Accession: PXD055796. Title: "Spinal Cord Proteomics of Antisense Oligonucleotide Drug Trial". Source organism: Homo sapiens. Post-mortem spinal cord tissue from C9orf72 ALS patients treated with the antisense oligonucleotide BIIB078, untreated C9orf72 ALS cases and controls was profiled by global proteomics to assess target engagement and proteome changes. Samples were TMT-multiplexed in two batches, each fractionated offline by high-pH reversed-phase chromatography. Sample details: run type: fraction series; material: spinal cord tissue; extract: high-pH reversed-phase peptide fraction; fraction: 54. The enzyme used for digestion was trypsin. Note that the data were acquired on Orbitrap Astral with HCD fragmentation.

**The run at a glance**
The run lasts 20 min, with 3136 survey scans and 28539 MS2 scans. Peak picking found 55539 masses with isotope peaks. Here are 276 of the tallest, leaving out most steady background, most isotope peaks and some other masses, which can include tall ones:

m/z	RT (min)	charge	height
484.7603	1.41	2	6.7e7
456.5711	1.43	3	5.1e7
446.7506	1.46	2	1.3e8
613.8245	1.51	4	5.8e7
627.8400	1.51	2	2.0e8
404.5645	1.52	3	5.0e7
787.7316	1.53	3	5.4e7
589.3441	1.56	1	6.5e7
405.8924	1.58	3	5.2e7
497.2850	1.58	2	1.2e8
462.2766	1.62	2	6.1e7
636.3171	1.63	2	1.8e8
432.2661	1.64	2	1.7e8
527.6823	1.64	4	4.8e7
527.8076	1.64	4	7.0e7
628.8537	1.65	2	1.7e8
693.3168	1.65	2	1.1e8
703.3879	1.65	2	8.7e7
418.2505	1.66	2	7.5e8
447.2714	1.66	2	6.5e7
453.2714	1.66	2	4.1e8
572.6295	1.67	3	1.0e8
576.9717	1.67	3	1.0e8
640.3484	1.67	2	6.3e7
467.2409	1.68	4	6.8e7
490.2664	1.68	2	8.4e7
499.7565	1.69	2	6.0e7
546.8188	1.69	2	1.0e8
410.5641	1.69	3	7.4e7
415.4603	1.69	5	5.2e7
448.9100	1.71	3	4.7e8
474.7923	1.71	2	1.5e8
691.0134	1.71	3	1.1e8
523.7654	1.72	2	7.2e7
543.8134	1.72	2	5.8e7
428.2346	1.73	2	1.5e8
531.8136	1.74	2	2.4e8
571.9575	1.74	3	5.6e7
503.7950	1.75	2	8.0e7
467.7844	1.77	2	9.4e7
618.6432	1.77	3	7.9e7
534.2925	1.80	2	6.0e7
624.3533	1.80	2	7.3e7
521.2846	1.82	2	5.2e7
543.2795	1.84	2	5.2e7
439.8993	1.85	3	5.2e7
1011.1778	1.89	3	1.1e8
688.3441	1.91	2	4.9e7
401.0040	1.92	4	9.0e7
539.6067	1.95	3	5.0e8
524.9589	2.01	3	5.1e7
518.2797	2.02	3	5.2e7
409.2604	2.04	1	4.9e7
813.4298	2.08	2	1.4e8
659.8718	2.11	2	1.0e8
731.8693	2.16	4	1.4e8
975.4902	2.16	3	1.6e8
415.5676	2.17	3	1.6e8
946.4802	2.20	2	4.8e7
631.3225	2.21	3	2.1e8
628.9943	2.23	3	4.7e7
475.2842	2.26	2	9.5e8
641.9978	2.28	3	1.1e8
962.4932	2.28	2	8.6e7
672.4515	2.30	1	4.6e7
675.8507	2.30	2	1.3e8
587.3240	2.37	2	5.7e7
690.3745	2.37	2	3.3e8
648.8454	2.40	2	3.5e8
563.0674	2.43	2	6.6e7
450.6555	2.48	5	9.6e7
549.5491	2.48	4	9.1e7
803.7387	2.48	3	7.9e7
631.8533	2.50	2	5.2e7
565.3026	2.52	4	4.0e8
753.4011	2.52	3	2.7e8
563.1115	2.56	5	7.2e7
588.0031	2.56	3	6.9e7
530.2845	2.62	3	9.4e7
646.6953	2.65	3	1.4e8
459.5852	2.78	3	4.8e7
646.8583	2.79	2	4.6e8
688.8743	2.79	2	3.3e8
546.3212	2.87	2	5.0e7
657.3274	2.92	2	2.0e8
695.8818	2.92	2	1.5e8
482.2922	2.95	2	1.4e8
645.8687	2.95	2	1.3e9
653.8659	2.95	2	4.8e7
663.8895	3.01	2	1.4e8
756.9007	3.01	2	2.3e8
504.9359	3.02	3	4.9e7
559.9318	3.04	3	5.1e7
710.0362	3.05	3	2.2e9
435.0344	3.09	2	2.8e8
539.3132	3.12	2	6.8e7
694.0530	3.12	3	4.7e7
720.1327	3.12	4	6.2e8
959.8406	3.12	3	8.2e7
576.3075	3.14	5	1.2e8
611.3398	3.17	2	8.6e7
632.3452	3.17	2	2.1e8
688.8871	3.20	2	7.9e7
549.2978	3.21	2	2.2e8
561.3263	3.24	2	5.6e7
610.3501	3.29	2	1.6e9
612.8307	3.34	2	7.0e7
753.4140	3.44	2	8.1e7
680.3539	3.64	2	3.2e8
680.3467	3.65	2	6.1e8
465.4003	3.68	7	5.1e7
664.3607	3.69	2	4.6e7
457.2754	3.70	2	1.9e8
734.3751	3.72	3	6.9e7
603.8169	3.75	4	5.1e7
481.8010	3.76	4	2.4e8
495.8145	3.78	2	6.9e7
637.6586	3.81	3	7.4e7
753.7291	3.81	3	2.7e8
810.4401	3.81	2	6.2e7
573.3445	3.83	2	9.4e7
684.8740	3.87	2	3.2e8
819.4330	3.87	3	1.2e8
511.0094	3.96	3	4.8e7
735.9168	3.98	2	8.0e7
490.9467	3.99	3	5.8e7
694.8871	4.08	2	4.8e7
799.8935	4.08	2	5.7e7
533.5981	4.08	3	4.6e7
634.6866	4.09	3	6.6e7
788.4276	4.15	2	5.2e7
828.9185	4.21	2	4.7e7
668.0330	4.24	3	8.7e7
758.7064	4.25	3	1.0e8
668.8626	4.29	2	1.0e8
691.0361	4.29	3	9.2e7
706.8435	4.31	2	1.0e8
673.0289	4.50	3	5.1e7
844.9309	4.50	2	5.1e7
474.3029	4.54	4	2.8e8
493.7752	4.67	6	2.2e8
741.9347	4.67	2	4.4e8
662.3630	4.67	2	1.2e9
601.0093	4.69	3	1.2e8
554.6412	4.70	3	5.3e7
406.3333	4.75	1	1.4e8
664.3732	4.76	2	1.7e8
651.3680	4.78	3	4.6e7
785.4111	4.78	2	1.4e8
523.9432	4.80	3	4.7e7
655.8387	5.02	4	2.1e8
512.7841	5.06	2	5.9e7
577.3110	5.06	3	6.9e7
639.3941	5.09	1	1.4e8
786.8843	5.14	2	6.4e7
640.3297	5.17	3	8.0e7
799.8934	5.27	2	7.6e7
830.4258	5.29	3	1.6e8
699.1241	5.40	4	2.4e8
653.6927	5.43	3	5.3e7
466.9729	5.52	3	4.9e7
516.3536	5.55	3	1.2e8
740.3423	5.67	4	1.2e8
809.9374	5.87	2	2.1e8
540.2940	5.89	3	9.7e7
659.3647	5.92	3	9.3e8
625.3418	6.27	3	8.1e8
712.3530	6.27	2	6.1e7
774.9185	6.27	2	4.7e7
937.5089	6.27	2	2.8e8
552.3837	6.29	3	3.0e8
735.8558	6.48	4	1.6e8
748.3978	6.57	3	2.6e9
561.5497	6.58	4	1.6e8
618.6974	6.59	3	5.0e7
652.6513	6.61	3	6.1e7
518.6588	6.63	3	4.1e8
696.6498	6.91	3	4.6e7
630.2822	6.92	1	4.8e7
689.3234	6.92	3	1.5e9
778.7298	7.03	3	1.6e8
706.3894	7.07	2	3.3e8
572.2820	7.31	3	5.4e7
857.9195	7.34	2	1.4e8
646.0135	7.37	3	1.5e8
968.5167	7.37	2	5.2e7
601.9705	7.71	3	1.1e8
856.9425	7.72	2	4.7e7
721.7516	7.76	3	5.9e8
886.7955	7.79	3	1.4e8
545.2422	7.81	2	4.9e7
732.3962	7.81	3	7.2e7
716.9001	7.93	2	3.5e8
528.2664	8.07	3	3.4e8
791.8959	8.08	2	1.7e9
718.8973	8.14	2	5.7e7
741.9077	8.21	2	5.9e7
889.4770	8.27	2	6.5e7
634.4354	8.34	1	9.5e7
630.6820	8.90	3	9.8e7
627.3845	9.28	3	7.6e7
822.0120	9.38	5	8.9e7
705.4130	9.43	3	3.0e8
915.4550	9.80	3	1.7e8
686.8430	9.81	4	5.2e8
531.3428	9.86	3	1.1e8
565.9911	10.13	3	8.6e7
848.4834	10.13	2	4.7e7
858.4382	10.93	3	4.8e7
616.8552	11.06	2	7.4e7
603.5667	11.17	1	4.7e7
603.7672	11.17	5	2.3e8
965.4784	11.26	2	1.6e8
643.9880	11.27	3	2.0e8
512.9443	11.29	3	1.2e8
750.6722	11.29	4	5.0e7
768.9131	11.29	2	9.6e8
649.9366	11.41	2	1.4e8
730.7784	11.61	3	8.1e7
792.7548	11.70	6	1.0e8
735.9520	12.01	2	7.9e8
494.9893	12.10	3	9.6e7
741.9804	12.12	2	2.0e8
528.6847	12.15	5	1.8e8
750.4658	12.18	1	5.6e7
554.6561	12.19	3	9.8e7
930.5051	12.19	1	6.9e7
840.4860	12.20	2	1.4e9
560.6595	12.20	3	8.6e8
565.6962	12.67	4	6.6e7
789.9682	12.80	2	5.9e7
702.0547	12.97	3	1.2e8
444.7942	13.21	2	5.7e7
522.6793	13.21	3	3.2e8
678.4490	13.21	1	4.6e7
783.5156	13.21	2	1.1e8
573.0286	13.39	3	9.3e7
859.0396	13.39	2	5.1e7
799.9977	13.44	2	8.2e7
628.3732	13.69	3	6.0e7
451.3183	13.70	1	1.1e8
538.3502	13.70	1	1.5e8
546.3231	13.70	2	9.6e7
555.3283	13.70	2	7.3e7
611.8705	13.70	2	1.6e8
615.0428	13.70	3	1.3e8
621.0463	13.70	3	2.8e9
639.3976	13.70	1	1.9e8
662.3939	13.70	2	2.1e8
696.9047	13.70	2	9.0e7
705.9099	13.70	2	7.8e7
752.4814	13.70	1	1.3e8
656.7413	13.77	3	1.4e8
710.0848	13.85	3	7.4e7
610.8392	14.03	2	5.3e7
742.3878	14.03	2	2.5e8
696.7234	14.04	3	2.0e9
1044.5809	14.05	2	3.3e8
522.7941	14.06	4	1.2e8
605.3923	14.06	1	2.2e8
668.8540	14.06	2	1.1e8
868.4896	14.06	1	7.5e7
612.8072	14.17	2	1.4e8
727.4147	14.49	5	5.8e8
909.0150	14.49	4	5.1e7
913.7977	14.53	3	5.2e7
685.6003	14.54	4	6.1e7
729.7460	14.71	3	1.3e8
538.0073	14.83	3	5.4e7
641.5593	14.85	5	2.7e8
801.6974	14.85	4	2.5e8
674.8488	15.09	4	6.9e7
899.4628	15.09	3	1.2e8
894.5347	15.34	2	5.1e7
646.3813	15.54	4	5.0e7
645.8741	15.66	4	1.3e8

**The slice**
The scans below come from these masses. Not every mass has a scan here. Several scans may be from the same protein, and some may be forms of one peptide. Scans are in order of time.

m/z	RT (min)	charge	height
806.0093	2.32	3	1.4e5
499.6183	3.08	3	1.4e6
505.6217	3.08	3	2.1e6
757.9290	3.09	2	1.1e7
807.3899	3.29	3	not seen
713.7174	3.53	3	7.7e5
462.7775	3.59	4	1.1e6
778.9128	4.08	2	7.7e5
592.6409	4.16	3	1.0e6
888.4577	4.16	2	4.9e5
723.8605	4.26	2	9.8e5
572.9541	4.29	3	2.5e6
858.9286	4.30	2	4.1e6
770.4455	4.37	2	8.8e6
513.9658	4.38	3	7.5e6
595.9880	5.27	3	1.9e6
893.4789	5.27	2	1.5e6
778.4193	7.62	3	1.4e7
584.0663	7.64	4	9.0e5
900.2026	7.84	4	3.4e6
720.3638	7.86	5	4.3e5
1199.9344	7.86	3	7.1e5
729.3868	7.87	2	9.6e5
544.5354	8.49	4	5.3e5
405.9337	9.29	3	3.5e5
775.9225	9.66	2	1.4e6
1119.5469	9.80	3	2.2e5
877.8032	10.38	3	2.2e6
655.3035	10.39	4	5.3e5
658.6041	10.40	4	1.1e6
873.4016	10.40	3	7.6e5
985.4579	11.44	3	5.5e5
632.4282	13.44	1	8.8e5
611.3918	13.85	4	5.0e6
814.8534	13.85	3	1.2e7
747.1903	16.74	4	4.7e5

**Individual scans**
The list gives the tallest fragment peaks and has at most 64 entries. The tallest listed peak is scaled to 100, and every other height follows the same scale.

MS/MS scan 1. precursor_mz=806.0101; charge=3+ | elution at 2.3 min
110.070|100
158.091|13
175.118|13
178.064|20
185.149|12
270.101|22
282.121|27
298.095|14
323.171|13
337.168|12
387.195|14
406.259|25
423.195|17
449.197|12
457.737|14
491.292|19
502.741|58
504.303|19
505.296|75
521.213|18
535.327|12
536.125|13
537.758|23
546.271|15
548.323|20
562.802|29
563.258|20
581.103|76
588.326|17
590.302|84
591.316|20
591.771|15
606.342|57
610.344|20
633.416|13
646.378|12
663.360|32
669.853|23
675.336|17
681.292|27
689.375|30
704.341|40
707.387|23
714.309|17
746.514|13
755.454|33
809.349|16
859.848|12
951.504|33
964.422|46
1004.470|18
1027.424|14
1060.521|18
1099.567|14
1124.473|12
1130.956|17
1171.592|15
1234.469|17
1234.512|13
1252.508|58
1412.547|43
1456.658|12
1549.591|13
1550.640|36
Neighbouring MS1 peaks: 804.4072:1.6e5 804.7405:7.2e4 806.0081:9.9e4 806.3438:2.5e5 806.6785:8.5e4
Matches:
* [+304.2071]-AETTC[+57.0215]HC[+57.0215]QC[+57.0215]AGMDWTGAR 99%
Protein: Resistin (RETN, Q9HD89)
Peak annotations: 110.070 -> imm. H; 158.091 -> y1-NH3; 175.118 -> y1; 270.101 -> int C[+57.0215]H-CO; 298.095 -> int C[+57.0215]H; 387.195 -> y4-NH3; 502.741 -> b6 2+; 505.296 -> b2; 588.326 -> b3-H2O; 590.302 -> y5; 606.342 -> b3; 689.375 -> b4-H2O; 707.387 -> b4; 964.422 -> y9; 1004.470 -> b6; 1124.473 -> y10; 1234.512 -> y11-H2O; 1252.508 -> y11; 1412.547 -> y12; 1549.591 -> y13

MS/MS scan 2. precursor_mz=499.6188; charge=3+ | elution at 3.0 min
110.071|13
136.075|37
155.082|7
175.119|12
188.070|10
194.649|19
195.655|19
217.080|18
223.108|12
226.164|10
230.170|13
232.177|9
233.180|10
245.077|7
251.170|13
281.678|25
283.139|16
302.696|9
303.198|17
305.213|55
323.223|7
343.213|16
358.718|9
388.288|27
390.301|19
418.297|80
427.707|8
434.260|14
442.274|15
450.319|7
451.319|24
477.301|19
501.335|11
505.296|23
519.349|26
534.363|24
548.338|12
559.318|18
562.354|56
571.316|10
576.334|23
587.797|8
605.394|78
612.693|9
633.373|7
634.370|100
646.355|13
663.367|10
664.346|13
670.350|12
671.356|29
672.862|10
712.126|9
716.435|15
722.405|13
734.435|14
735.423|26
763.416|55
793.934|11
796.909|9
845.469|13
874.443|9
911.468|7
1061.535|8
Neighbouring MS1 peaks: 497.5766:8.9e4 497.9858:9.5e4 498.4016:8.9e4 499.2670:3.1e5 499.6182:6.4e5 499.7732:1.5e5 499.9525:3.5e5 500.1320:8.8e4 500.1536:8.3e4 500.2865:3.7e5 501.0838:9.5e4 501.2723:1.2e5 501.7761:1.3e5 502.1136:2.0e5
Matches:
* [+304.2071]-ITDEEAT[-18.0106]K[+304.2071] 90%
Protein: ATP-dependent 6-phosphofructokinase, muscle type (PFKM, P08237)
Peak annotations: 155.082 -> int AT[-18.0106]; 217.080 -> int TD; 226.164 -> y1 2+; 245.077 -> int DE; 303.198 -> y3 2+; 305.213 -> intact tag; 358.718 -> y4-H2O 2+; 390.301 -> a1; 418.297 -> b1; 451.319 -> y1; 501.335 -> b2-H2O; 519.349 -> b2; 534.363 -> y2; 605.394 -> y3; 634.370 -> b3; 716.435 -> y4-H2O; 734.435 -> y4; 735.423 -> a4; 763.416 -> b4; 845.469 -> y5-H2O; 874.443 -> b5-H2O; 1061.535 -> y7-H2O

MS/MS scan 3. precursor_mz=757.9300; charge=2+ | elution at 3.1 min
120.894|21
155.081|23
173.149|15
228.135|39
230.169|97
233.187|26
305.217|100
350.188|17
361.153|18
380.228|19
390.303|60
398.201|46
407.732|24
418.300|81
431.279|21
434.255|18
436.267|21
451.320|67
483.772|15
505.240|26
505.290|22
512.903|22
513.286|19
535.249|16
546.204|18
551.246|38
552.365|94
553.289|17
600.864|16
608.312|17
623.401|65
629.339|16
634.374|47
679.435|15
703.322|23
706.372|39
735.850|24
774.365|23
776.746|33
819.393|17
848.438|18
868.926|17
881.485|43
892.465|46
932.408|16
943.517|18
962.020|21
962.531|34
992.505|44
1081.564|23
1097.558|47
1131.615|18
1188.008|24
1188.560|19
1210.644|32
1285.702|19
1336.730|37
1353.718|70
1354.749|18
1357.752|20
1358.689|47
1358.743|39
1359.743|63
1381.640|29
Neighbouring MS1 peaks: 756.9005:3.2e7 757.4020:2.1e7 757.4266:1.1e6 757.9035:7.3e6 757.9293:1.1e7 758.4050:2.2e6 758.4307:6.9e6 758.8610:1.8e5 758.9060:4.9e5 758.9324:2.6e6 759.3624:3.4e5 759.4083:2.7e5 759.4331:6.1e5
Relative to scan 2, this peptide measures about 18.01 Da heavier. The peaks in common include that scan's b1, b3 and y1. Moved by the same mass: that scan's y2 to 552.365, y3 to 623.401.
Matches:
* [+304.2071]-ITDEEATK[+304.2071] 98%
Protein: ATP-dependent 6-phosphofructokinase, muscle type (PFKM, P08237)
Peak annotations: 390.303 -> a1; 418.300 -> b1; 451.320 -> y1; 552.365 -> y2; 623.401 -> y3; 634.374 -> b3; 881.485 -> y5; 892.465 -> b5; 1097.558 -> y7

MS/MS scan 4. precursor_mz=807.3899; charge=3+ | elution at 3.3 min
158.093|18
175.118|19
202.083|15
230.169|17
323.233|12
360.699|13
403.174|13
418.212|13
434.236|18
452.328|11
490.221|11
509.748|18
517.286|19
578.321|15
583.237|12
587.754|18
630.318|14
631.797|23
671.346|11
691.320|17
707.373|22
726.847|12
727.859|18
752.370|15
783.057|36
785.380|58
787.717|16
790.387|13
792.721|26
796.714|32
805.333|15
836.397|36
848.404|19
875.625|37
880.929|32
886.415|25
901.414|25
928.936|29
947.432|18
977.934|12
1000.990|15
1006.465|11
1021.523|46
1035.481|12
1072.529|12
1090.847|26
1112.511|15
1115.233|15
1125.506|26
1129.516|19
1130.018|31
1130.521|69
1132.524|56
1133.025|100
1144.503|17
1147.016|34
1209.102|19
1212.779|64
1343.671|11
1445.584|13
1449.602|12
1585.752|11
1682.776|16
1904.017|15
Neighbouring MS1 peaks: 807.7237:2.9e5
Matches:
* [+304.2071]-SGDRDENSFSLNSSISSSAR 65%
Protein: Microtubule-associated protein 2 (MAP2, P11137), if the peptide is right
Peak annotations: 158.093 -> y1-NH3; 175.118 -> y1; 360.699 -> b4 2+; 418.212 -> b5 2+; 490.221 -> y5-NH3; 691.320 -> b10-H2O 2+; 707.373 -> y7; 848.404 -> b13-H2O 2+; 928.936 -> y17 2+; 947.432 -> b6-NH3; 977.934 -> y18-NH3 2+; 1000.990 -> b16 2+; 1006.465 -> y19-NH3 2+; 1021.523 -> y10; 1035.481 -> b17-H2O 2+; 1585.752 -> y15; 1682.776 -> y16-H2O

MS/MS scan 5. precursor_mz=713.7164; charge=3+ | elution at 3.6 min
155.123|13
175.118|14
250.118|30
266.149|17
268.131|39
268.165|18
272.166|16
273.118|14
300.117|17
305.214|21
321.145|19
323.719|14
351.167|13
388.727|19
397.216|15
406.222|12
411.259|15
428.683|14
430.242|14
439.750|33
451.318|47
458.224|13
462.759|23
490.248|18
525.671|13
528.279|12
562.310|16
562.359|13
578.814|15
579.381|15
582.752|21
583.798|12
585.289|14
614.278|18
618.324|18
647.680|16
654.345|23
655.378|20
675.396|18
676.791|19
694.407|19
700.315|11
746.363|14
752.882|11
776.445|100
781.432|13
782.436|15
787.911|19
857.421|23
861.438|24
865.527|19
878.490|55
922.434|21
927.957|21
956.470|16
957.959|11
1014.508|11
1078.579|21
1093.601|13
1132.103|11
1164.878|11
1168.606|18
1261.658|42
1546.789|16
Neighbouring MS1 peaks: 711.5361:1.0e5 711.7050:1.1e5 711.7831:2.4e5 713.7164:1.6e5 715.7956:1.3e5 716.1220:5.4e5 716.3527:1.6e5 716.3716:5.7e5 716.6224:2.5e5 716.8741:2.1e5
Matches:
* [+304.2071]-QELTPSTAEPSDQK[+304.2071] 99%
Protein: Microtubule-associated protein 2 (MAP2, P11137)
Peak annotations: 300.117 -> int PSD; 305.214 -> intact tag; 439.750 -> y5 2+; 451.318 -> y1; 562.310 -> b2; 562.359 -> y2-NH3; 579.381 -> y2; 675.396 -> b3; 694.407 -> y3; 776.445 -> b4; 781.432 -> y4; 878.490 -> y5; 1078.579 -> y7; 1261.658 -> b9

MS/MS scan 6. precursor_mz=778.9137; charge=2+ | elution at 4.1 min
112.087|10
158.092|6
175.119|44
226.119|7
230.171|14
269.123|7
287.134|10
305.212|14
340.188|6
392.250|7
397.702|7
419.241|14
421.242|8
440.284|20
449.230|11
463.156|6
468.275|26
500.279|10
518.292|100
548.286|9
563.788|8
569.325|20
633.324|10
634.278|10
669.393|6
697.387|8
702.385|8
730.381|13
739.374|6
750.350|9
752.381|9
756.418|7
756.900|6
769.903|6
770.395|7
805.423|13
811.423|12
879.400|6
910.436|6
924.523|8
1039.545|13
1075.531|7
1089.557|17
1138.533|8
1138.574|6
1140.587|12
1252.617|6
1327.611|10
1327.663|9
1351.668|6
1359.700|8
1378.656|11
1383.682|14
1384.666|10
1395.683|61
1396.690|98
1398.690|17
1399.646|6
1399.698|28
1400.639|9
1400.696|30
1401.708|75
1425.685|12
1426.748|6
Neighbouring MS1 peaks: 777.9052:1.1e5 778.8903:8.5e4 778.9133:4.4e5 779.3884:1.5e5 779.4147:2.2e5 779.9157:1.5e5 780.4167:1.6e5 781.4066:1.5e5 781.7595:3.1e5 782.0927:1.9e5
Matches:
* [+304.2071]-YTQNIDTLER 99%
Protein: NAD-dependent protein deacetylase sirtuin-2 (SIRT2, Q8IXJ6)
Peak annotations: 112.087 -> imm. R-NH3; 158.092 -> y1-NH3; 175.119 -> y1; 287.134 -> y2-NH3; 440.284 -> a1; 468.275 -> b1; 500.279 -> y4-H2O; 518.292 -> y4; 569.325 -> b2; 633.324 -> y5; 669.393 -> a3; 697.387 -> b3; 769.903 -> parent-H2O 2+; 770.395 -> parent-NH3 2+; 811.423 -> b4; 924.523 -> b5; 1039.545 -> b6; 1089.557 -> y9; 1140.587 -> b7

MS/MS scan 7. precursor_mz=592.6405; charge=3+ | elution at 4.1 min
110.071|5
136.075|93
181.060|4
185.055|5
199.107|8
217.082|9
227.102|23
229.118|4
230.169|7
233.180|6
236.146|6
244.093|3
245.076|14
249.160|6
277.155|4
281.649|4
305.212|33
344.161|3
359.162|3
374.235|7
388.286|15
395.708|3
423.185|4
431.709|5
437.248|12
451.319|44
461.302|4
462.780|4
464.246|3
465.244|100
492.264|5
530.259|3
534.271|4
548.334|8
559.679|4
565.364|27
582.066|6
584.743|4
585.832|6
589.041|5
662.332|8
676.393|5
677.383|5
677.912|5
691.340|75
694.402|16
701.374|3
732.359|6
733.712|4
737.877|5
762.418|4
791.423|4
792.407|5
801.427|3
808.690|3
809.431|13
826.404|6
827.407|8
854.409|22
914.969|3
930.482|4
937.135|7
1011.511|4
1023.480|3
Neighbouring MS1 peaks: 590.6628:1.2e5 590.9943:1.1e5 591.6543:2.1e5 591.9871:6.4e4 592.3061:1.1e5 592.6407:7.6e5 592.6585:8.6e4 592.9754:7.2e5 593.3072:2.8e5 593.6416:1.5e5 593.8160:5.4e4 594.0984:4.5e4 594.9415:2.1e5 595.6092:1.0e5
Matches:
* [+304.2071]-C[+57.0215]PEYLDENK[+304.2071] 99%
Protein: Intermembrane lipid transfer protein VPS13A (VPS13A, Q96RL7)
Peak annotations: 136.075 -> imm. Y; 199.107 -> int PE-CO; 217.082 -> int DE-CO; 227.102 -> int PE; 229.118 -> int LD; 244.093 -> int EN; 245.076 -> int DE; 249.160 -> int YL-CO; 277.155 -> int YL; 305.212 -> intact tag; 437.248 -> a1; 451.319 -> y1; 465.244 -> b1; 548.334 -> y2-NH3; 565.364 -> y2; 676.393 -> y3-H2O; 677.383 -> y3-NH3; 691.340 -> b3; 694.402 -> y3; 791.423 -> y4-H2O; 792.407 -> y4-NH3; 809.431 -> y4; 826.404 -> a4; 854.409 -> b4

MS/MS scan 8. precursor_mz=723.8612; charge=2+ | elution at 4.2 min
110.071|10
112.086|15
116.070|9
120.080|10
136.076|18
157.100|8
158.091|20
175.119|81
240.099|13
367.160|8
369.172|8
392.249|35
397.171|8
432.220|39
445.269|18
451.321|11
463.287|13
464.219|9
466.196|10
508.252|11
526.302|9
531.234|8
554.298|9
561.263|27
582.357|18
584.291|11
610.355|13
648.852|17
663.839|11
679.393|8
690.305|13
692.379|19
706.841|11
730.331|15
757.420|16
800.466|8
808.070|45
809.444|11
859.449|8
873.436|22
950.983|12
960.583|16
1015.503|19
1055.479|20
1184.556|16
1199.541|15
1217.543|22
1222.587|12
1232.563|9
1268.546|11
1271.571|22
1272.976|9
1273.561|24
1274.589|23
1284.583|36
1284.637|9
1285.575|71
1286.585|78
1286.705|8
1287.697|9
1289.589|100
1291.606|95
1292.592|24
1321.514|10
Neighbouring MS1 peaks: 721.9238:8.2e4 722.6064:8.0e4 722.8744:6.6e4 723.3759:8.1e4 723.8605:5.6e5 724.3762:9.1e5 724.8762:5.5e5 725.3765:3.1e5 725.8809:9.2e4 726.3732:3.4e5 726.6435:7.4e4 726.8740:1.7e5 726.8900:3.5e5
Matches:
* [+304.2071]-SAFFEEQER 99%
Protein: Stonin-2 (STON2, Q8WXE9)
Peak annotations: 112.086 -> imm. R-NH3; 120.080 -> imm. F; 158.091 -> y1-NH3; 175.119 -> y1; 392.249 -> b1; 432.220 -> y3; 445.269 -> b2-H2O; 463.287 -> b2; 561.263 -> y4; 582.357 -> a3; 610.355 -> b3; 690.305 -> y5; 757.420 -> b4; 1015.503 -> b6; 1055.479 -> y8

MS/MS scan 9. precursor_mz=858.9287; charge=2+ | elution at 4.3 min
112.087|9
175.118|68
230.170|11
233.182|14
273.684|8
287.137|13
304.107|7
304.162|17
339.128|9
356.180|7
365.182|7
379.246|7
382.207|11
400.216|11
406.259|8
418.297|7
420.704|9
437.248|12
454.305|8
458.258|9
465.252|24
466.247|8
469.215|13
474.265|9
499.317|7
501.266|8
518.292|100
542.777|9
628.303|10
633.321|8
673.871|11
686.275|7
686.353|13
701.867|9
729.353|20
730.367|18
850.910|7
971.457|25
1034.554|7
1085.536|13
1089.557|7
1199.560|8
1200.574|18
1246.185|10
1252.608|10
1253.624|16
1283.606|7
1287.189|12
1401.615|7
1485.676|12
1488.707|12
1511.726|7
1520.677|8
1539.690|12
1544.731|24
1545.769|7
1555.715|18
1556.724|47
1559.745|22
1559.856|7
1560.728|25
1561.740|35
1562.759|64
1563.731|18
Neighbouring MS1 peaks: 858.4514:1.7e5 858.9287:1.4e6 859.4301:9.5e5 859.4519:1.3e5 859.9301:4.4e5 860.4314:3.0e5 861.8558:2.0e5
Relative to scan 6, the neutral mass is about 160.03 Da heavier. The peaks in common include that scan's y1, y4, y5 and y9. Shifted by that mass: that scan's b1 to 628.303 (b2 here), b2 to 729.353 (b3 here), b4 to 971.457 (b5 here), b6 to 1199.560 (b7 here).
Matches:
* [+304.2071]-C[+57.0215]YTQNIDTLER 99%
Protein: NAD-dependent protein deacetylase sirtuin-2 (SIRT2, Q8IXJ6)
Peak annotations: 112.087 -> imm. R-NH3; 175.118 -> y1; 287.137 -> y2-NH3; 304.162 -> y2; 400.216 -> y3-NH3; 437.248 -> a1; 465.252 -> b1; 501.266 -> y4-NH3; 518.292 -> y4; 628.303 -> b2; 633.321 -> y5; 729.353 -> b3; 971.457 -> b5; 1089.557 -> y9; 1199.560 -> b7; 1252.608 -> y10; 1283.606 -> b8-NH3

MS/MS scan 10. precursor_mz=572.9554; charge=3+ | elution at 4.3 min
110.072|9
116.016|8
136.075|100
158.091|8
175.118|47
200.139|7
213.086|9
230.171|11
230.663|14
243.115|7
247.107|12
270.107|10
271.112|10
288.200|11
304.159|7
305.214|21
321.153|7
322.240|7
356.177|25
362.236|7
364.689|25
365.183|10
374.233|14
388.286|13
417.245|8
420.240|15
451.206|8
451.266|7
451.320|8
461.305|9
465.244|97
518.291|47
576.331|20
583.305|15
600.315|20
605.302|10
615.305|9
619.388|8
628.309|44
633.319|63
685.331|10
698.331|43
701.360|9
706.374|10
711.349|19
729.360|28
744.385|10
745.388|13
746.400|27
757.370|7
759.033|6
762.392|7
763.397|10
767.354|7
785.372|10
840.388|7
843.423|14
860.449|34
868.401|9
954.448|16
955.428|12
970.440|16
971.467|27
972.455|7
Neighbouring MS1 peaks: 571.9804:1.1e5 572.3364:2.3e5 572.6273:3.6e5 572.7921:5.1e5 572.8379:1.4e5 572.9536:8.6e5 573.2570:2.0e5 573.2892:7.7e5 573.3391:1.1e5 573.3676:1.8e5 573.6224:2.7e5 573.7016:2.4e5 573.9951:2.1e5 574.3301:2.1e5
The same neutral mass as scan 9, at another charge and at about the same time. The peaks in common include that scan's b1, b2, b3, b5, y1, y2, y4 and y5.
Matches:
* [+304.2071]-C[+57.0215]YTQNIDTLER 99%
Protein: NAD-dependent protein deacetylase sirtuin-2 (SIRT2, Q8IXJ6)
Peak annotations: 136.075 -> imm. Y; 158.091 -> y1-NH3; 175.118 -> y1; 304.159 -> y2; 305.214 -> intact tag; 417.245 -> y3; 465.244 -> b1; 518.291 -> y4; 600.315 -> a2; 615.305 -> y5-H2O; 628.309 -> b2; 633.319 -> y5; 701.360 -> a3; 711.349 -> b3-H2O; 729.360 -> b3; 746.400 -> y6; 840.388 -> b4-NH3; 843.423 -> y7-NH3; 860.449 -> y7; 954.448 -> b5-NH3; 971.467 -> b5

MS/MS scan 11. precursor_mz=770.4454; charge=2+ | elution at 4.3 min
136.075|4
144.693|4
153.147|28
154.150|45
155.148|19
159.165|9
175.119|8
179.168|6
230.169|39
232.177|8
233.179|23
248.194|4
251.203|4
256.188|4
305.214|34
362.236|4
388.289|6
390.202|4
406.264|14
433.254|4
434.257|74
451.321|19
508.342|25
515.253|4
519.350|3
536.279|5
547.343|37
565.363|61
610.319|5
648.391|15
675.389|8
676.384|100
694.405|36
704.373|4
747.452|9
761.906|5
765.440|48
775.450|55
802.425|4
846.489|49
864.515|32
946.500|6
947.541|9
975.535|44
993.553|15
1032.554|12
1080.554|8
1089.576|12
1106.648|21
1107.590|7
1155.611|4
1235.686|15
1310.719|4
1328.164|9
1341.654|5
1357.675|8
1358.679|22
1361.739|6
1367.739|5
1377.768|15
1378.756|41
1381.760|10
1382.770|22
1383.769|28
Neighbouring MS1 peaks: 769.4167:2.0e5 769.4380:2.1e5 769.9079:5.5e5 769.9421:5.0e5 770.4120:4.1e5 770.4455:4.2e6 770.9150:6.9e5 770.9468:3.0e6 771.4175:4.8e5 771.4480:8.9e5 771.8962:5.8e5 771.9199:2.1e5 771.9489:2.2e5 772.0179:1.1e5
Matches:
* [+304.2071]-ELEVAEGGK[+304.2071] 99%
Protein: Hsp90 co-chaperone Cdc37 (CDC37, Q16543)
Peak annotations: 305.214 -> intact tag; 406.264 -> a1; 434.257 -> b1; 451.321 -> y1; 508.342 -> y2; 519.350 -> a2; 547.343 -> b2; 565.363 -> y3; 648.391 -> a3; 676.384 -> b3; 694.405 -> y4; 747.452 -> a4; 765.440 -> y5; 775.450 -> b4; 846.489 -> b5; 864.515 -> y6; 947.541 -> a6; 975.535 -> b6; 993.553 -> y7; 1032.554 -> b7; 1089.576 -> b8; 1106.648 -> y8

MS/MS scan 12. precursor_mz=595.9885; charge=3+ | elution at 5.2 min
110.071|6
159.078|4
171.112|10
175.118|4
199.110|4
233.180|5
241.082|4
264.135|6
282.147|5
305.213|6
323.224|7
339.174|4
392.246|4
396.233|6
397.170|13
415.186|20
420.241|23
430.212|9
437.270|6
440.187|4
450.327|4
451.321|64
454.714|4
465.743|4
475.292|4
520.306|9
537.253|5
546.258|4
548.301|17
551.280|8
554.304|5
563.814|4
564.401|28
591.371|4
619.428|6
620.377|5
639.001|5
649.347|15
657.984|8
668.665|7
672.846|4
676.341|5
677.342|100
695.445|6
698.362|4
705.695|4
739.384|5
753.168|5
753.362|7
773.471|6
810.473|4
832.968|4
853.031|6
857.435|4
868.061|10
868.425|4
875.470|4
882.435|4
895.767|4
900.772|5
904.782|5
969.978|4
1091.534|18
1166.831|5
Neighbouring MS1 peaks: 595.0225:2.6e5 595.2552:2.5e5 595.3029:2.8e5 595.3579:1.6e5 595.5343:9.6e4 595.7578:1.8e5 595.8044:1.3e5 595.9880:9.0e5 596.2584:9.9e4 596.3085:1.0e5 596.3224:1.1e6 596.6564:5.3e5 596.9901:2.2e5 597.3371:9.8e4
Matches:
* [+304.2071]-DQEPTTDMLK[+304.2071] 99%
Protein: Microtubule-associated protein 2 (MAP2, P11137)
Peak annotations: 171.112 -> int PT-CO; 199.110 -> int PT; 305.213 -> intact tag; 392.246 -> a1; 415.186 -> int PTTD; 420.241 -> b1; 451.321 -> y1; 520.306 -> a2; 548.301 -> b2; 564.401 -> y2; 649.347 -> a3; 677.342 -> b3; 695.445 -> y3; 810.473 -> y4; 857.435 -> b5-H2O

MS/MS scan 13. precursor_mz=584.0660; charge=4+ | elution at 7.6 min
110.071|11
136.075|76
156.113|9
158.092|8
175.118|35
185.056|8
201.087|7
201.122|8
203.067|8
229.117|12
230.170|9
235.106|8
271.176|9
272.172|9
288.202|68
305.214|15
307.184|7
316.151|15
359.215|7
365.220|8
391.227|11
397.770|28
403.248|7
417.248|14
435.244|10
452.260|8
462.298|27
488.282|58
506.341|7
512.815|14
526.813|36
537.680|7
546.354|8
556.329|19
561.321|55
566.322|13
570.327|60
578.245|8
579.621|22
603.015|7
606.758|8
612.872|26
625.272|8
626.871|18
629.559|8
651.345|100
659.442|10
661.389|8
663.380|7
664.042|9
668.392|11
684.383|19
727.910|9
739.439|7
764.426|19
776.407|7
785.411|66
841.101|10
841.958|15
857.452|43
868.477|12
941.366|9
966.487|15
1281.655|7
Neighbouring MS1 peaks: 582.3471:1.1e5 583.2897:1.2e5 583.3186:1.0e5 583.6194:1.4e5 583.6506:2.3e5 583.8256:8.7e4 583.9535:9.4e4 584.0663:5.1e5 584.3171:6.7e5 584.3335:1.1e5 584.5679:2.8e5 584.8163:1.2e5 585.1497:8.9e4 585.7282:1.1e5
Matches:
* [+304.2071]-GK[+304.2071]EESLDSDLYAELR 99%
Protein: Platelet basic protein (PPBP, P02775)
Peak annotations: 136.075 -> imm. Y; 158.092 -> y1-NH3; 175.118 -> y1; 185.056 -> int DS-H2O; 201.087 -> int AE; 201.122 -> int SL; 203.067 -> int DS; 229.117 -> int LD; 235.106 -> int YA; 271.176 -> y2-NH3; 288.202 -> y2; 305.214 -> intact tag; 316.151 -> int SLD; 397.770 -> b2 2+; 417.248 -> y3; 462.298 -> b3 2+; 488.282 -> y4; 526.813 -> b4 2+; 561.321 -> b5-H2O 2+; 570.327 -> b5 2+; 626.871 -> b6 2+; 651.345 -> y5; 684.383 -> b7 2+; 727.910 -> b8 2+; 764.426 -> y6; 776.407 -> b9-H2O 2+; 785.411 -> b9 2+; 841.958 -> b10 2+; 966.487 -> y8

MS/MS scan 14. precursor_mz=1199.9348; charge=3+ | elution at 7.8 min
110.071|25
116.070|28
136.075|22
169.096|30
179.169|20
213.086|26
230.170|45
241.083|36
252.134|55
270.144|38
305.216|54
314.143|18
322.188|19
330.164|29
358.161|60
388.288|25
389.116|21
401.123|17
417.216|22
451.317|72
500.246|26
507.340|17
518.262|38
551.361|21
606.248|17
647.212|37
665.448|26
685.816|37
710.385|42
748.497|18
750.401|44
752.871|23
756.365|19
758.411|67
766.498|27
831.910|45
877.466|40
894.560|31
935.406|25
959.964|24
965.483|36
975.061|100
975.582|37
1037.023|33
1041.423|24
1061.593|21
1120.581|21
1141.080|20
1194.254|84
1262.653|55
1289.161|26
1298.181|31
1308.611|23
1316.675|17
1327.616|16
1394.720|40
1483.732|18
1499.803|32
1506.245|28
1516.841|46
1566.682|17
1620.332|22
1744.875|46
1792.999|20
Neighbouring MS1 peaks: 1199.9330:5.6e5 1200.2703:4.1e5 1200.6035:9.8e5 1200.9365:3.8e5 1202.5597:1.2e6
Matches:
* [+42.0106]-TDVPATFTQAEC[+57.0215]NGDK[+304.2071]PPENGQQTITK[+304.2071] 90%
Protein: Ermin (ERMN, Q8TAM6)
Peak annotations: 116.070 -> a1; 241.083 -> b2-H2O; 252.134 -> int PAT-H2O; 270.144 -> int PAT; 305.216 -> intact tag; 314.143 -> int GQQ; 330.164 -> a3; 358.161 -> b3; 417.216 -> int PATF; 451.317 -> y1; 518.262 -> int PATFT; 665.448 -> y3; 710.385 -> y10 2+; 748.497 -> y4-H2O; 750.401 -> y11-NH3 2+; 756.365 -> b7-H2O; 766.498 -> y4; 894.560 -> y5; 975.061 -> y12 2+; 1194.254 -> parent-NH3 3+; 1262.653 -> y17 2+; 1289.161 -> y18-H2O 2+; 1298.181 -> y18 2+; 1499.803 -> y11-NH3; 1516.841 -> y11

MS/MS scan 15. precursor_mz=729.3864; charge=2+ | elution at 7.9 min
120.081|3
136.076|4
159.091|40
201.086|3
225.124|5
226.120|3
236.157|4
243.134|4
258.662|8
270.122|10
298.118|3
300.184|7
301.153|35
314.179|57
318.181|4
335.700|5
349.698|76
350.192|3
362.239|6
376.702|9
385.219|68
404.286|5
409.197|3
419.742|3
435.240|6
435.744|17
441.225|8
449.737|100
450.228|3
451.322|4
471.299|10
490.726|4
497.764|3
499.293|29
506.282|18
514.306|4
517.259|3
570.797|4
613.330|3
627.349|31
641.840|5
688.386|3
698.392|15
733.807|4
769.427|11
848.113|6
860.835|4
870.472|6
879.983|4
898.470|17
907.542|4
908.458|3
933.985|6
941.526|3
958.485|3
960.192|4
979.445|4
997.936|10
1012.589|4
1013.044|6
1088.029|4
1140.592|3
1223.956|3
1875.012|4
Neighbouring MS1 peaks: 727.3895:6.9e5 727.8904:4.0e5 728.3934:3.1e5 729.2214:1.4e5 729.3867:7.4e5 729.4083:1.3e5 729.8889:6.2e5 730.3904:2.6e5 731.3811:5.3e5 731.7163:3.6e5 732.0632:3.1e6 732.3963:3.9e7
Matches:
* [+304.2071]-GHQAAEIEWL 99%
Protein: Ermin (ERMN, Q8TAM6)
Peak annotations: 159.091 -> imm. W; 201.086 -> int AE; 225.124 -> int EI-H2O; 243.134 -> int EI; 318.181 -> y2; 362.239 -> b1; 376.702 -> b5-NH3 2+; 385.219 -> b5 2+; 441.225 -> b6-NH3 2+; 449.737 -> b6 2+; 471.299 -> a2; 497.764 -> b7-NH3 2+; 499.293 -> b2; 506.282 -> b7 2+; 570.797 -> b8 2+; 627.349 -> b3; 698.392 -> b4; 769.427 -> b5; 870.472 -> a6; 898.470 -> b6; 1140.592 -> b8

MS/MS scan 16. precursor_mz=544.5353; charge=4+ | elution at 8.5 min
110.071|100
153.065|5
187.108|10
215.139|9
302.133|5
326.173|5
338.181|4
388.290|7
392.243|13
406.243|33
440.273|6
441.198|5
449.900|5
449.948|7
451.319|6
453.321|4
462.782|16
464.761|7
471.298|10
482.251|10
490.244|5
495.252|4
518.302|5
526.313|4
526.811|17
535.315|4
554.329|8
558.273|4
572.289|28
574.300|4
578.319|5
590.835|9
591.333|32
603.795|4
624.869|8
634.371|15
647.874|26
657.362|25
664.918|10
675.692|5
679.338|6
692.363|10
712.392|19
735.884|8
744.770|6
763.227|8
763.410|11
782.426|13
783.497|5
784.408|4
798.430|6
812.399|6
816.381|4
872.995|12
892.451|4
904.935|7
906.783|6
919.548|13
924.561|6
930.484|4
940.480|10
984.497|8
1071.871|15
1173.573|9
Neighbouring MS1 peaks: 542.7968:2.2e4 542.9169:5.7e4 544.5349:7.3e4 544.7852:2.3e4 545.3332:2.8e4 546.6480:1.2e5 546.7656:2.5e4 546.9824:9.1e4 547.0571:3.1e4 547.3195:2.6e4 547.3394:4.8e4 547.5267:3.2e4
Matches:
* [+304.2071]-ISEELTDVDSPLPHYR 90%
Protein: Ermin (ERMN, Q8TAM6)
Peak annotations: 110.071 -> imm. H; 302.133 -> int VDS; 338.181 -> y2; 572.289 -> y4; 634.371 -> b3; 763.410 -> b4; 782.426 -> y6; 984.497 -> y8

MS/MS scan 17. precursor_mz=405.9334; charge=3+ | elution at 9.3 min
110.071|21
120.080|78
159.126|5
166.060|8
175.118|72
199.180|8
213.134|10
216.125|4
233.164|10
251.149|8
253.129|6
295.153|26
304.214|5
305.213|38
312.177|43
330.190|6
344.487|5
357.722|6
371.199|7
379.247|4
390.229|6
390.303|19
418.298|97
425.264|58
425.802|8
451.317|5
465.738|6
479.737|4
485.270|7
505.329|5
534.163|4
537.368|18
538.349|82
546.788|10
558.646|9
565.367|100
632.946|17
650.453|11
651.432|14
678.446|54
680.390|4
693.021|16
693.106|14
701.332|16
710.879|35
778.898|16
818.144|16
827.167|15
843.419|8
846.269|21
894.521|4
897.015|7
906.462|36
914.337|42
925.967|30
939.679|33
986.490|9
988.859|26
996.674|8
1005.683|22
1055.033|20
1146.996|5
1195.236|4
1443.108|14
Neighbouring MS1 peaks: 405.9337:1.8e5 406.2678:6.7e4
Matches:
* [+304.2071]-LFILIHR 99%
Protein: Lysosomal-trafficking regulator (LYST, Q99698)
Peak annotations: 110.071 -> imm. H; 120.080 -> imm. F; 175.118 -> y1; 213.134 -> y3 2+; 251.149 -> int IH; 295.153 -> y2-NH3; 305.213 -> intact tag; 312.177 -> y2; 390.303 -> a1; 418.298 -> b1; 425.264 -> y3; 537.368 -> a2; 538.349 -> y4; 565.367 -> b2; 650.453 -> a3; 651.432 -> y5; 678.446 -> b3

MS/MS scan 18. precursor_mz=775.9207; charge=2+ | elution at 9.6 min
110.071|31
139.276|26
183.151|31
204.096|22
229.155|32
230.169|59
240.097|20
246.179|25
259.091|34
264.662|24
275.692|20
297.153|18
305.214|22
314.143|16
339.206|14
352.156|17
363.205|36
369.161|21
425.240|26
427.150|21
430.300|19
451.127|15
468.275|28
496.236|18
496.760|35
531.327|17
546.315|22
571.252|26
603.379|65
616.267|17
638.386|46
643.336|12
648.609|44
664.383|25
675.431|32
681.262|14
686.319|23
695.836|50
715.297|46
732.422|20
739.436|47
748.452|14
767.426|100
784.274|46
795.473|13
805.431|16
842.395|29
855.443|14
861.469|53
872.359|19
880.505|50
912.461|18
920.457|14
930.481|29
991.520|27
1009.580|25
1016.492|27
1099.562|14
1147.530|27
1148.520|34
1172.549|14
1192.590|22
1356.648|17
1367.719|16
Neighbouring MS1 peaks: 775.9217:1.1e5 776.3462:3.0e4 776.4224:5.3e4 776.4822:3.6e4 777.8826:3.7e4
Matches:
* [+304.2071]-YAVELEGQQPI 45%
Protein: Delta-1-pyrroline-5-carboxylate dehydrogenase, mitochondrial (ALDH4A1, P30038), if the peptide is right
Peak annotations: 229.155 -> y2; 305.214 -> intact tag; 468.275 -> b1; 638.386 -> b3; 739.436 -> a4; 767.426 -> b4; 880.505 -> b5

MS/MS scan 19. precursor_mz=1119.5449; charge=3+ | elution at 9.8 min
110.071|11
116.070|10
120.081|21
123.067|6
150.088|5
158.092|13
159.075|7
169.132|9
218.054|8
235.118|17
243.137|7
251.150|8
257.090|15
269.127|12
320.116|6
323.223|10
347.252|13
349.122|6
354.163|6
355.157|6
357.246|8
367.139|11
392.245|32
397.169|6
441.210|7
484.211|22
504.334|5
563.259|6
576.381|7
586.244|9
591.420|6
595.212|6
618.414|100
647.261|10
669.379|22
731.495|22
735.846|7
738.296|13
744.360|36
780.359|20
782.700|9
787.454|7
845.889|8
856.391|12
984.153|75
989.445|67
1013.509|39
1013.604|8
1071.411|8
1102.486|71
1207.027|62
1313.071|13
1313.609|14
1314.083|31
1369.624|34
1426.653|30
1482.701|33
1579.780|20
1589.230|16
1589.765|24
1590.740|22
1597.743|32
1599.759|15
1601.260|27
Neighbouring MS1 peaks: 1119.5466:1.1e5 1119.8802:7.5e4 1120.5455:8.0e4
Matches:
* [+304.2071]-SLILPDSSFDGTESDRPEGAEYINPGER as its M+1 isotope 60%
Protein: Lysosomal-trafficking regulator (LYST, Q99698), if the peptide is right
Peak annotations: 120.081 -> imm. F; 158.092 -> y1-NH3; 392.245 -> b1; 441.210 -> y4-NH3; 618.414 -> b3; 647.261 -> int PEGAEY; 731.495 -> b4; 735.846 -> y13-NH3 2+; 744.360 -> y13 2+; 1207.027 -> y22 2+; 1313.071 -> y24 2+; 1313.609 -> y12-H2O; 1369.624 -> y25 2+; 1482.701 -> y27 2+

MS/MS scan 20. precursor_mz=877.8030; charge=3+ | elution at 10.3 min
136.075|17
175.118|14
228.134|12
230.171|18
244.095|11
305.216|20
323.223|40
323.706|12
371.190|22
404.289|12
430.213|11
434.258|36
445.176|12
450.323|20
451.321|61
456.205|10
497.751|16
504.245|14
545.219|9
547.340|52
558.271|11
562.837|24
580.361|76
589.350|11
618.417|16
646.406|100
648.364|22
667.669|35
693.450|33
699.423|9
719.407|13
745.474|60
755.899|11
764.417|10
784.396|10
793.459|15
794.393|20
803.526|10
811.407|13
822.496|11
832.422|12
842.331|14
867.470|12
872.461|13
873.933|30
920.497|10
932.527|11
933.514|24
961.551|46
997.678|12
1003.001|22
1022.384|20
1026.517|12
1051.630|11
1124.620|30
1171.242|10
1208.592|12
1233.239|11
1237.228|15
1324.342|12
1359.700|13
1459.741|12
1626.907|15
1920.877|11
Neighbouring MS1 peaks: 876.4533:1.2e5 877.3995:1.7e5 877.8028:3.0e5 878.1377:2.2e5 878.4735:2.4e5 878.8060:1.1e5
Matches:
* [+304.2071]-EIVVTDYSDQNLQELEK[+304.2071] 99%
Protein: Nicotinamide N-methyltransferase (NNMT, P40261)
Peak annotations: 136.075 -> imm. Y; 228.134 -> int NL; 244.095 -> int DQ; 305.216 -> intact tag; 434.258 -> b1; 451.321 -> y1; 547.340 -> b2; 580.361 -> y2; 589.350 -> y7 2+; 618.417 -> a3; 646.406 -> b3; 693.450 -> y3; 745.474 -> b4; 822.496 -> y4; 932.527 -> y5-H2O; 933.514 -> y5-NH3; 961.551 -> b6; 1124.620 -> b7

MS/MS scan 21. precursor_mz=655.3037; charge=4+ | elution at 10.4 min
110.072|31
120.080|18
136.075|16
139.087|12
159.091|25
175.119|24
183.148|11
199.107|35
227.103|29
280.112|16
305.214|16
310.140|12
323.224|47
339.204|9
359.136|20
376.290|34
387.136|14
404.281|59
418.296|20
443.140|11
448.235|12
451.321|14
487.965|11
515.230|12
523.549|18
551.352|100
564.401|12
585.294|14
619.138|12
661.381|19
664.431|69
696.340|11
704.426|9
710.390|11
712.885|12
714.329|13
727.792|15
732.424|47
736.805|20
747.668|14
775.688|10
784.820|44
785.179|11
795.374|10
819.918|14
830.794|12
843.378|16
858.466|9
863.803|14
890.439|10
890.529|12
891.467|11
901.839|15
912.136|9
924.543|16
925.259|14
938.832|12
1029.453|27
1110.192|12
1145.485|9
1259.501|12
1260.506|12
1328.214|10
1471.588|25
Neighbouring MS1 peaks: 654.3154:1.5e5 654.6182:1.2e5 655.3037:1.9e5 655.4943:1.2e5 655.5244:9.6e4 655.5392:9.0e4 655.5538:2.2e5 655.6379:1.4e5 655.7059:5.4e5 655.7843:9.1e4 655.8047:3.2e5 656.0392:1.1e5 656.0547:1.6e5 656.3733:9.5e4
Matches:
* [+304.2071]-VFIPEC[+57.0215]PPDDDWEEHLC[+57.0215]R 99%
Protein: ATP-dependent 6-phosphofructokinase, muscle type (PFKM, P08237)
Peak annotations: 110.072 -> imm. H; 120.080 -> imm. F; 159.091 -> imm. W; 175.119 -> y1; 199.107 -> int PE-CO; 227.103 -> int PE; 305.214 -> intact tag; 310.140 -> int PPD; 376.290 -> a1; 404.281 -> b1; 443.140 -> int PDDD; 448.235 -> y3; 515.230 -> y7 2+; 523.549 -> y12 3+; 551.352 -> b2; 585.294 -> y4; 664.431 -> b3; 714.329 -> y5; 727.792 -> y11-NH3 2+; 784.820 -> y12 2+; 843.378 -> y6; 890.529 -> b5; 1029.453 -> y7; 1259.501 -> y9; 1260.506 -> y9 13C; 1471.588 -> y11

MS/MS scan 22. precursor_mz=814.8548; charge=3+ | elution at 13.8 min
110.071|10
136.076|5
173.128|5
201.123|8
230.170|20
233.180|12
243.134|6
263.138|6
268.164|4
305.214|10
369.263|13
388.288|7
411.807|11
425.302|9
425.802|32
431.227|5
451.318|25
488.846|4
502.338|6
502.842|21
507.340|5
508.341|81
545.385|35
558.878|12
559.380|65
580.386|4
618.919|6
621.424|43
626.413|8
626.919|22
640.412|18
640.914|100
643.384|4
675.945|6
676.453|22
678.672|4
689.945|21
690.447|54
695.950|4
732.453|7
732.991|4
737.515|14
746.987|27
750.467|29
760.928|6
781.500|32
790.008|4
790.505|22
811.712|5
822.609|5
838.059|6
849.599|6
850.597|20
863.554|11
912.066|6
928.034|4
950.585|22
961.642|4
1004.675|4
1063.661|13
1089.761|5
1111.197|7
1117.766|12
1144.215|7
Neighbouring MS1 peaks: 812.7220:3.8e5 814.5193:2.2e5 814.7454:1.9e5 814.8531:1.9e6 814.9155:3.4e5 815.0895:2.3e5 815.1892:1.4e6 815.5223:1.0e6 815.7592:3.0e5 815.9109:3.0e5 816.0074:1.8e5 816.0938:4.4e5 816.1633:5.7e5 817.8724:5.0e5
Matches:
* [+304.2071]-K[+304.2071]IPGIYVLSLEIGK[+304.2071] 99%
Protein: Palmitoyl-protein thioesterase 1 (PPT1, P50897)
Peak annotations: 136.076 -> imm. Y; 173.128 -> int LS-CO; 201.123 -> int LS; 243.134 -> int LE; 263.138 -> int YV; 268.164 -> int IPG; 305.214 -> intact tag; 369.263 -> b1 2+; 425.802 -> b2 2+; 431.227 -> int PGIY; 451.318 -> y1; 502.842 -> b4 2+; 508.341 -> y2; 559.380 -> b5 2+; 621.424 -> y3; 640.914 -> b6 2+; 643.384 -> int PGIYVL; 690.447 -> b7 2+; 732.453 -> y4-H2O; 737.515 -> b1; 746.987 -> b8 2+; 750.467 -> y4; 781.500 -> b9-H2O 2+; 790.505 -> b9 2+; 822.609 -> a2; 850.597 -> b2; 863.554 -> y5; 950.585 -> y6; 1004.675 -> b4; 1063.661 -> y7; 1089.761 -> a5; 1117.766 -> b5

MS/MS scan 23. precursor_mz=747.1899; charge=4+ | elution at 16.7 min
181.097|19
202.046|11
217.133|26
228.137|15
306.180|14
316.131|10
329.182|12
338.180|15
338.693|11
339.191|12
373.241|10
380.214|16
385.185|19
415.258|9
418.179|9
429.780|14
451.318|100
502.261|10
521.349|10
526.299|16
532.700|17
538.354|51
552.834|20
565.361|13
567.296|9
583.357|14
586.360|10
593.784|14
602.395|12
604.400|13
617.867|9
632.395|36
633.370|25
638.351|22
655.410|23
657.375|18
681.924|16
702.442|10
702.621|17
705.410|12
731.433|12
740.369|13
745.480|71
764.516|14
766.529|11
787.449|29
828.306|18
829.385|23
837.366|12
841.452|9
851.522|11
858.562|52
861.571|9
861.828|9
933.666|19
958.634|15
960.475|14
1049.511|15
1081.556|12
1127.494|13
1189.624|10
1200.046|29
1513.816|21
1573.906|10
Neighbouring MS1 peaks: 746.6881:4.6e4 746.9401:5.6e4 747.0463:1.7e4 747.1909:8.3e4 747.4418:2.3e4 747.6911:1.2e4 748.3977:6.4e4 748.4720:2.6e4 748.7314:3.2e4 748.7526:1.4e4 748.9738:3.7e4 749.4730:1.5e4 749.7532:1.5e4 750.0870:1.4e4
Matches:
* [+304.2071]-VDLLLVM[+15.9949]GTSLQVQPFASLISK[+304.2071] as its M+2 isotope 80%
* [+304.2071]-VDLLLVMGTSLQVQP[+15.9949]FASLISK[+304.2071] as its M+2 isotope 10%
Protein: NAD-dependent protein deacetylase sirtuin-2 (SIRT2, Q8IXJ6)
Peak annotations, taking the likeliest candidate: 329.182 -> int SLQ; 451.318 -> y1; 538.354 -> y2; 604.400 -> a3; 632.395 -> b3; 745.480 -> b4; 764.516 -> y4; 858.562 -> b5; 1573.906 -> b12-NH3

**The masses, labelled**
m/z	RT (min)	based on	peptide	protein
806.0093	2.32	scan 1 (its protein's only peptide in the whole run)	[+304.2071]-AETTC[+57.0215]HC[+57.0215]QC[+57.0215]AGMDWTGAR	RETN (rests on one peptide)
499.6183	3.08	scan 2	[+304.2071]-ITDEEAT[-18.0106]K[+304.2071]	PFKM
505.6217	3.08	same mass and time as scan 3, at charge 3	[+304.2071]-ITDEEATK[+304.2071]	PFKM
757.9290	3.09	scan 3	[+304.2071]-ITDEEATK[+304.2071]	PFKM
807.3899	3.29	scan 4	[+304.2071]-SGDRDENSFSLNSSISSSAR (uncertain)	MAP2, if the peptide is right
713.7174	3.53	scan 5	[+304.2071]-QELTPSTAEPSDQK[+304.2071]	MAP2
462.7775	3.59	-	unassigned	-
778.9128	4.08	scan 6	[+304.2071]-YTQNIDTLER	SIRT2
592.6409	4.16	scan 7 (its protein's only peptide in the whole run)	[+304.2071]-C[+57.0215]PEYLDENK[+304.2071]	VPS13A (rests on one peptide)
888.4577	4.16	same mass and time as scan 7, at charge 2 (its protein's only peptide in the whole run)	[+304.2071]-C[+57.0215]PEYLDENK[+304.2071]	VPS13A (rests on one peptide)
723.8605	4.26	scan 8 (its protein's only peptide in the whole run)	[+304.2071]-SAFFEEQER	STON2 (rests on one peptide)
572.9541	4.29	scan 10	[+304.2071]-C[+57.0215]YTQNIDTLER	SIRT2
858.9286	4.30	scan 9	[+304.2071]-C[+57.0215]YTQNIDTLER	SIRT2
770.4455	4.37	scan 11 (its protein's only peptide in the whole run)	[+304.2071]-ELEVAEGGK[+304.2071]	CDC37 (rests on one peptide)
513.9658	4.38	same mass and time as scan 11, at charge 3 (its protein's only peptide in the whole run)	[+304.2071]-ELEVAEGGK[+304.2071]	CDC37 (rests on one peptide)
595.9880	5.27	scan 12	[+304.2071]-DQEPTTDMLK[+304.2071]	MAP2
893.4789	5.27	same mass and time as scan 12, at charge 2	[+304.2071]-DQEPTTDMLK[+304.2071]	MAP2
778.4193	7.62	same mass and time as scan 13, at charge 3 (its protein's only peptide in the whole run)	[+304.2071]-GK[+304.2071]EESLDSDLYAELR	PPBP (rests on one peptide)
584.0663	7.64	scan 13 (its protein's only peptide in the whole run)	[+304.2071]-GK[+304.2071]EESLDSDLYAELR	PPBP (rests on one peptide)
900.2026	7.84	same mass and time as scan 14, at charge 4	[+42.0106]-TDVPATFTQAEC[+57.0215]NGDK[+304.2071]PPENGQQTITK[+304.2071]	ERMN
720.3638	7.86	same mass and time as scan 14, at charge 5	[+42.0106]-TDVPATFTQAEC[+57.0215]NGDK[+304.2071]PPENGQQTITK[+304.2071]	ERMN
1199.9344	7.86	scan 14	[+42.0106]-TDVPATFTQAEC[+57.0215]NGDK[+304.2071]PPENGQQTITK[+304.2071]	ERMN
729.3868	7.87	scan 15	[+304.2071]-GHQAAEIEWL	ERMN
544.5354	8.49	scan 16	[+304.2071]-ISEELTDVDSPLPHYR	ERMN
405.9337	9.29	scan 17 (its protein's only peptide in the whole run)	[+304.2071]-LFILIHR	LYST (rests on one peptide)
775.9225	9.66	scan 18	[+304.2071]-YAVELEGQQPI (only a guess)	ALDH4A1, if the peptide is right
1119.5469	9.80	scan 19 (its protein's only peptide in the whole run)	[+304.2071]-SLILPDSSFDGTESDRPEGAEYINPGER as its M+1 isotope (uncertain)	LYST, if the peptide is right (rests on one peptide)
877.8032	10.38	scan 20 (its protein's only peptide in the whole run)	[+304.2071]-EIVVTDYSDQNLQELEK[+304.2071]	NNMT (rests on one peptide)
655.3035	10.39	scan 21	[+304.2071]-VFIPEC[+57.0215]PPDDDWEEHLC[+57.0215]R	PFKM
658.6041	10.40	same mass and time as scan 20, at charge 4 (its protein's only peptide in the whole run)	[+304.2071]-EIVVTDYSDQNLQELEK[+304.2071]	NNMT (rests on one peptide)
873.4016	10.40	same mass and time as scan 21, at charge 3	[+304.2071]-VFIPEC[+57.0215]PPDDDWEEHLC[+57.0215]R	PFKM
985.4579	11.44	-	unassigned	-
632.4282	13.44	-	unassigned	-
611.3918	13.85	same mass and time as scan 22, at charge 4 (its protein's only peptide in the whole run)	[+304.2071]-K[+304.2071]IPGIYVLSLEIGK[+304.2071]	PPT1 (rests on one peptide)
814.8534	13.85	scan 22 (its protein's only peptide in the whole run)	[+304.2071]-K[+304.2071]IPGIYVLSLEIGK[+304.2071]	PPT1 (rests on one peptide)
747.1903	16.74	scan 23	[+304.2071]-VDLLLVM[+15.9949]GTSLQVQPFASLISK[+304.2071] as its M+2 isotope (site uncertain)	SIRT2

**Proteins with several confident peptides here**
- Scans 2, 3 and 21: 2 peptides of ATP-dependent 6-phosphofructokinase, muscle type (PFKM, P08237). These scans cover residues 145-152 and 228-245 of its 780 residues.
- Scans 5 and 12: 2 peptides of Microtubule-associated protein 2 (MAP2, P11137). These scans cover residues 165-178 and 486-495 of its 1827 residues. Scan 4 may belong here too.
- Scans 6, 9, 10 and 23: 3 peptides of NAD-dependent protein deacetylase sirtuin-2 (SIRT2, Q8IXJ6). These scans cover residues 164-174 and 254-275 of its 389 residues.
- Scans 14, 15 and 16: 3 peptides of Ermin (ERMN, Q8TAM6). These scans cover residues 2-44 and 151-160 of its 284 residues.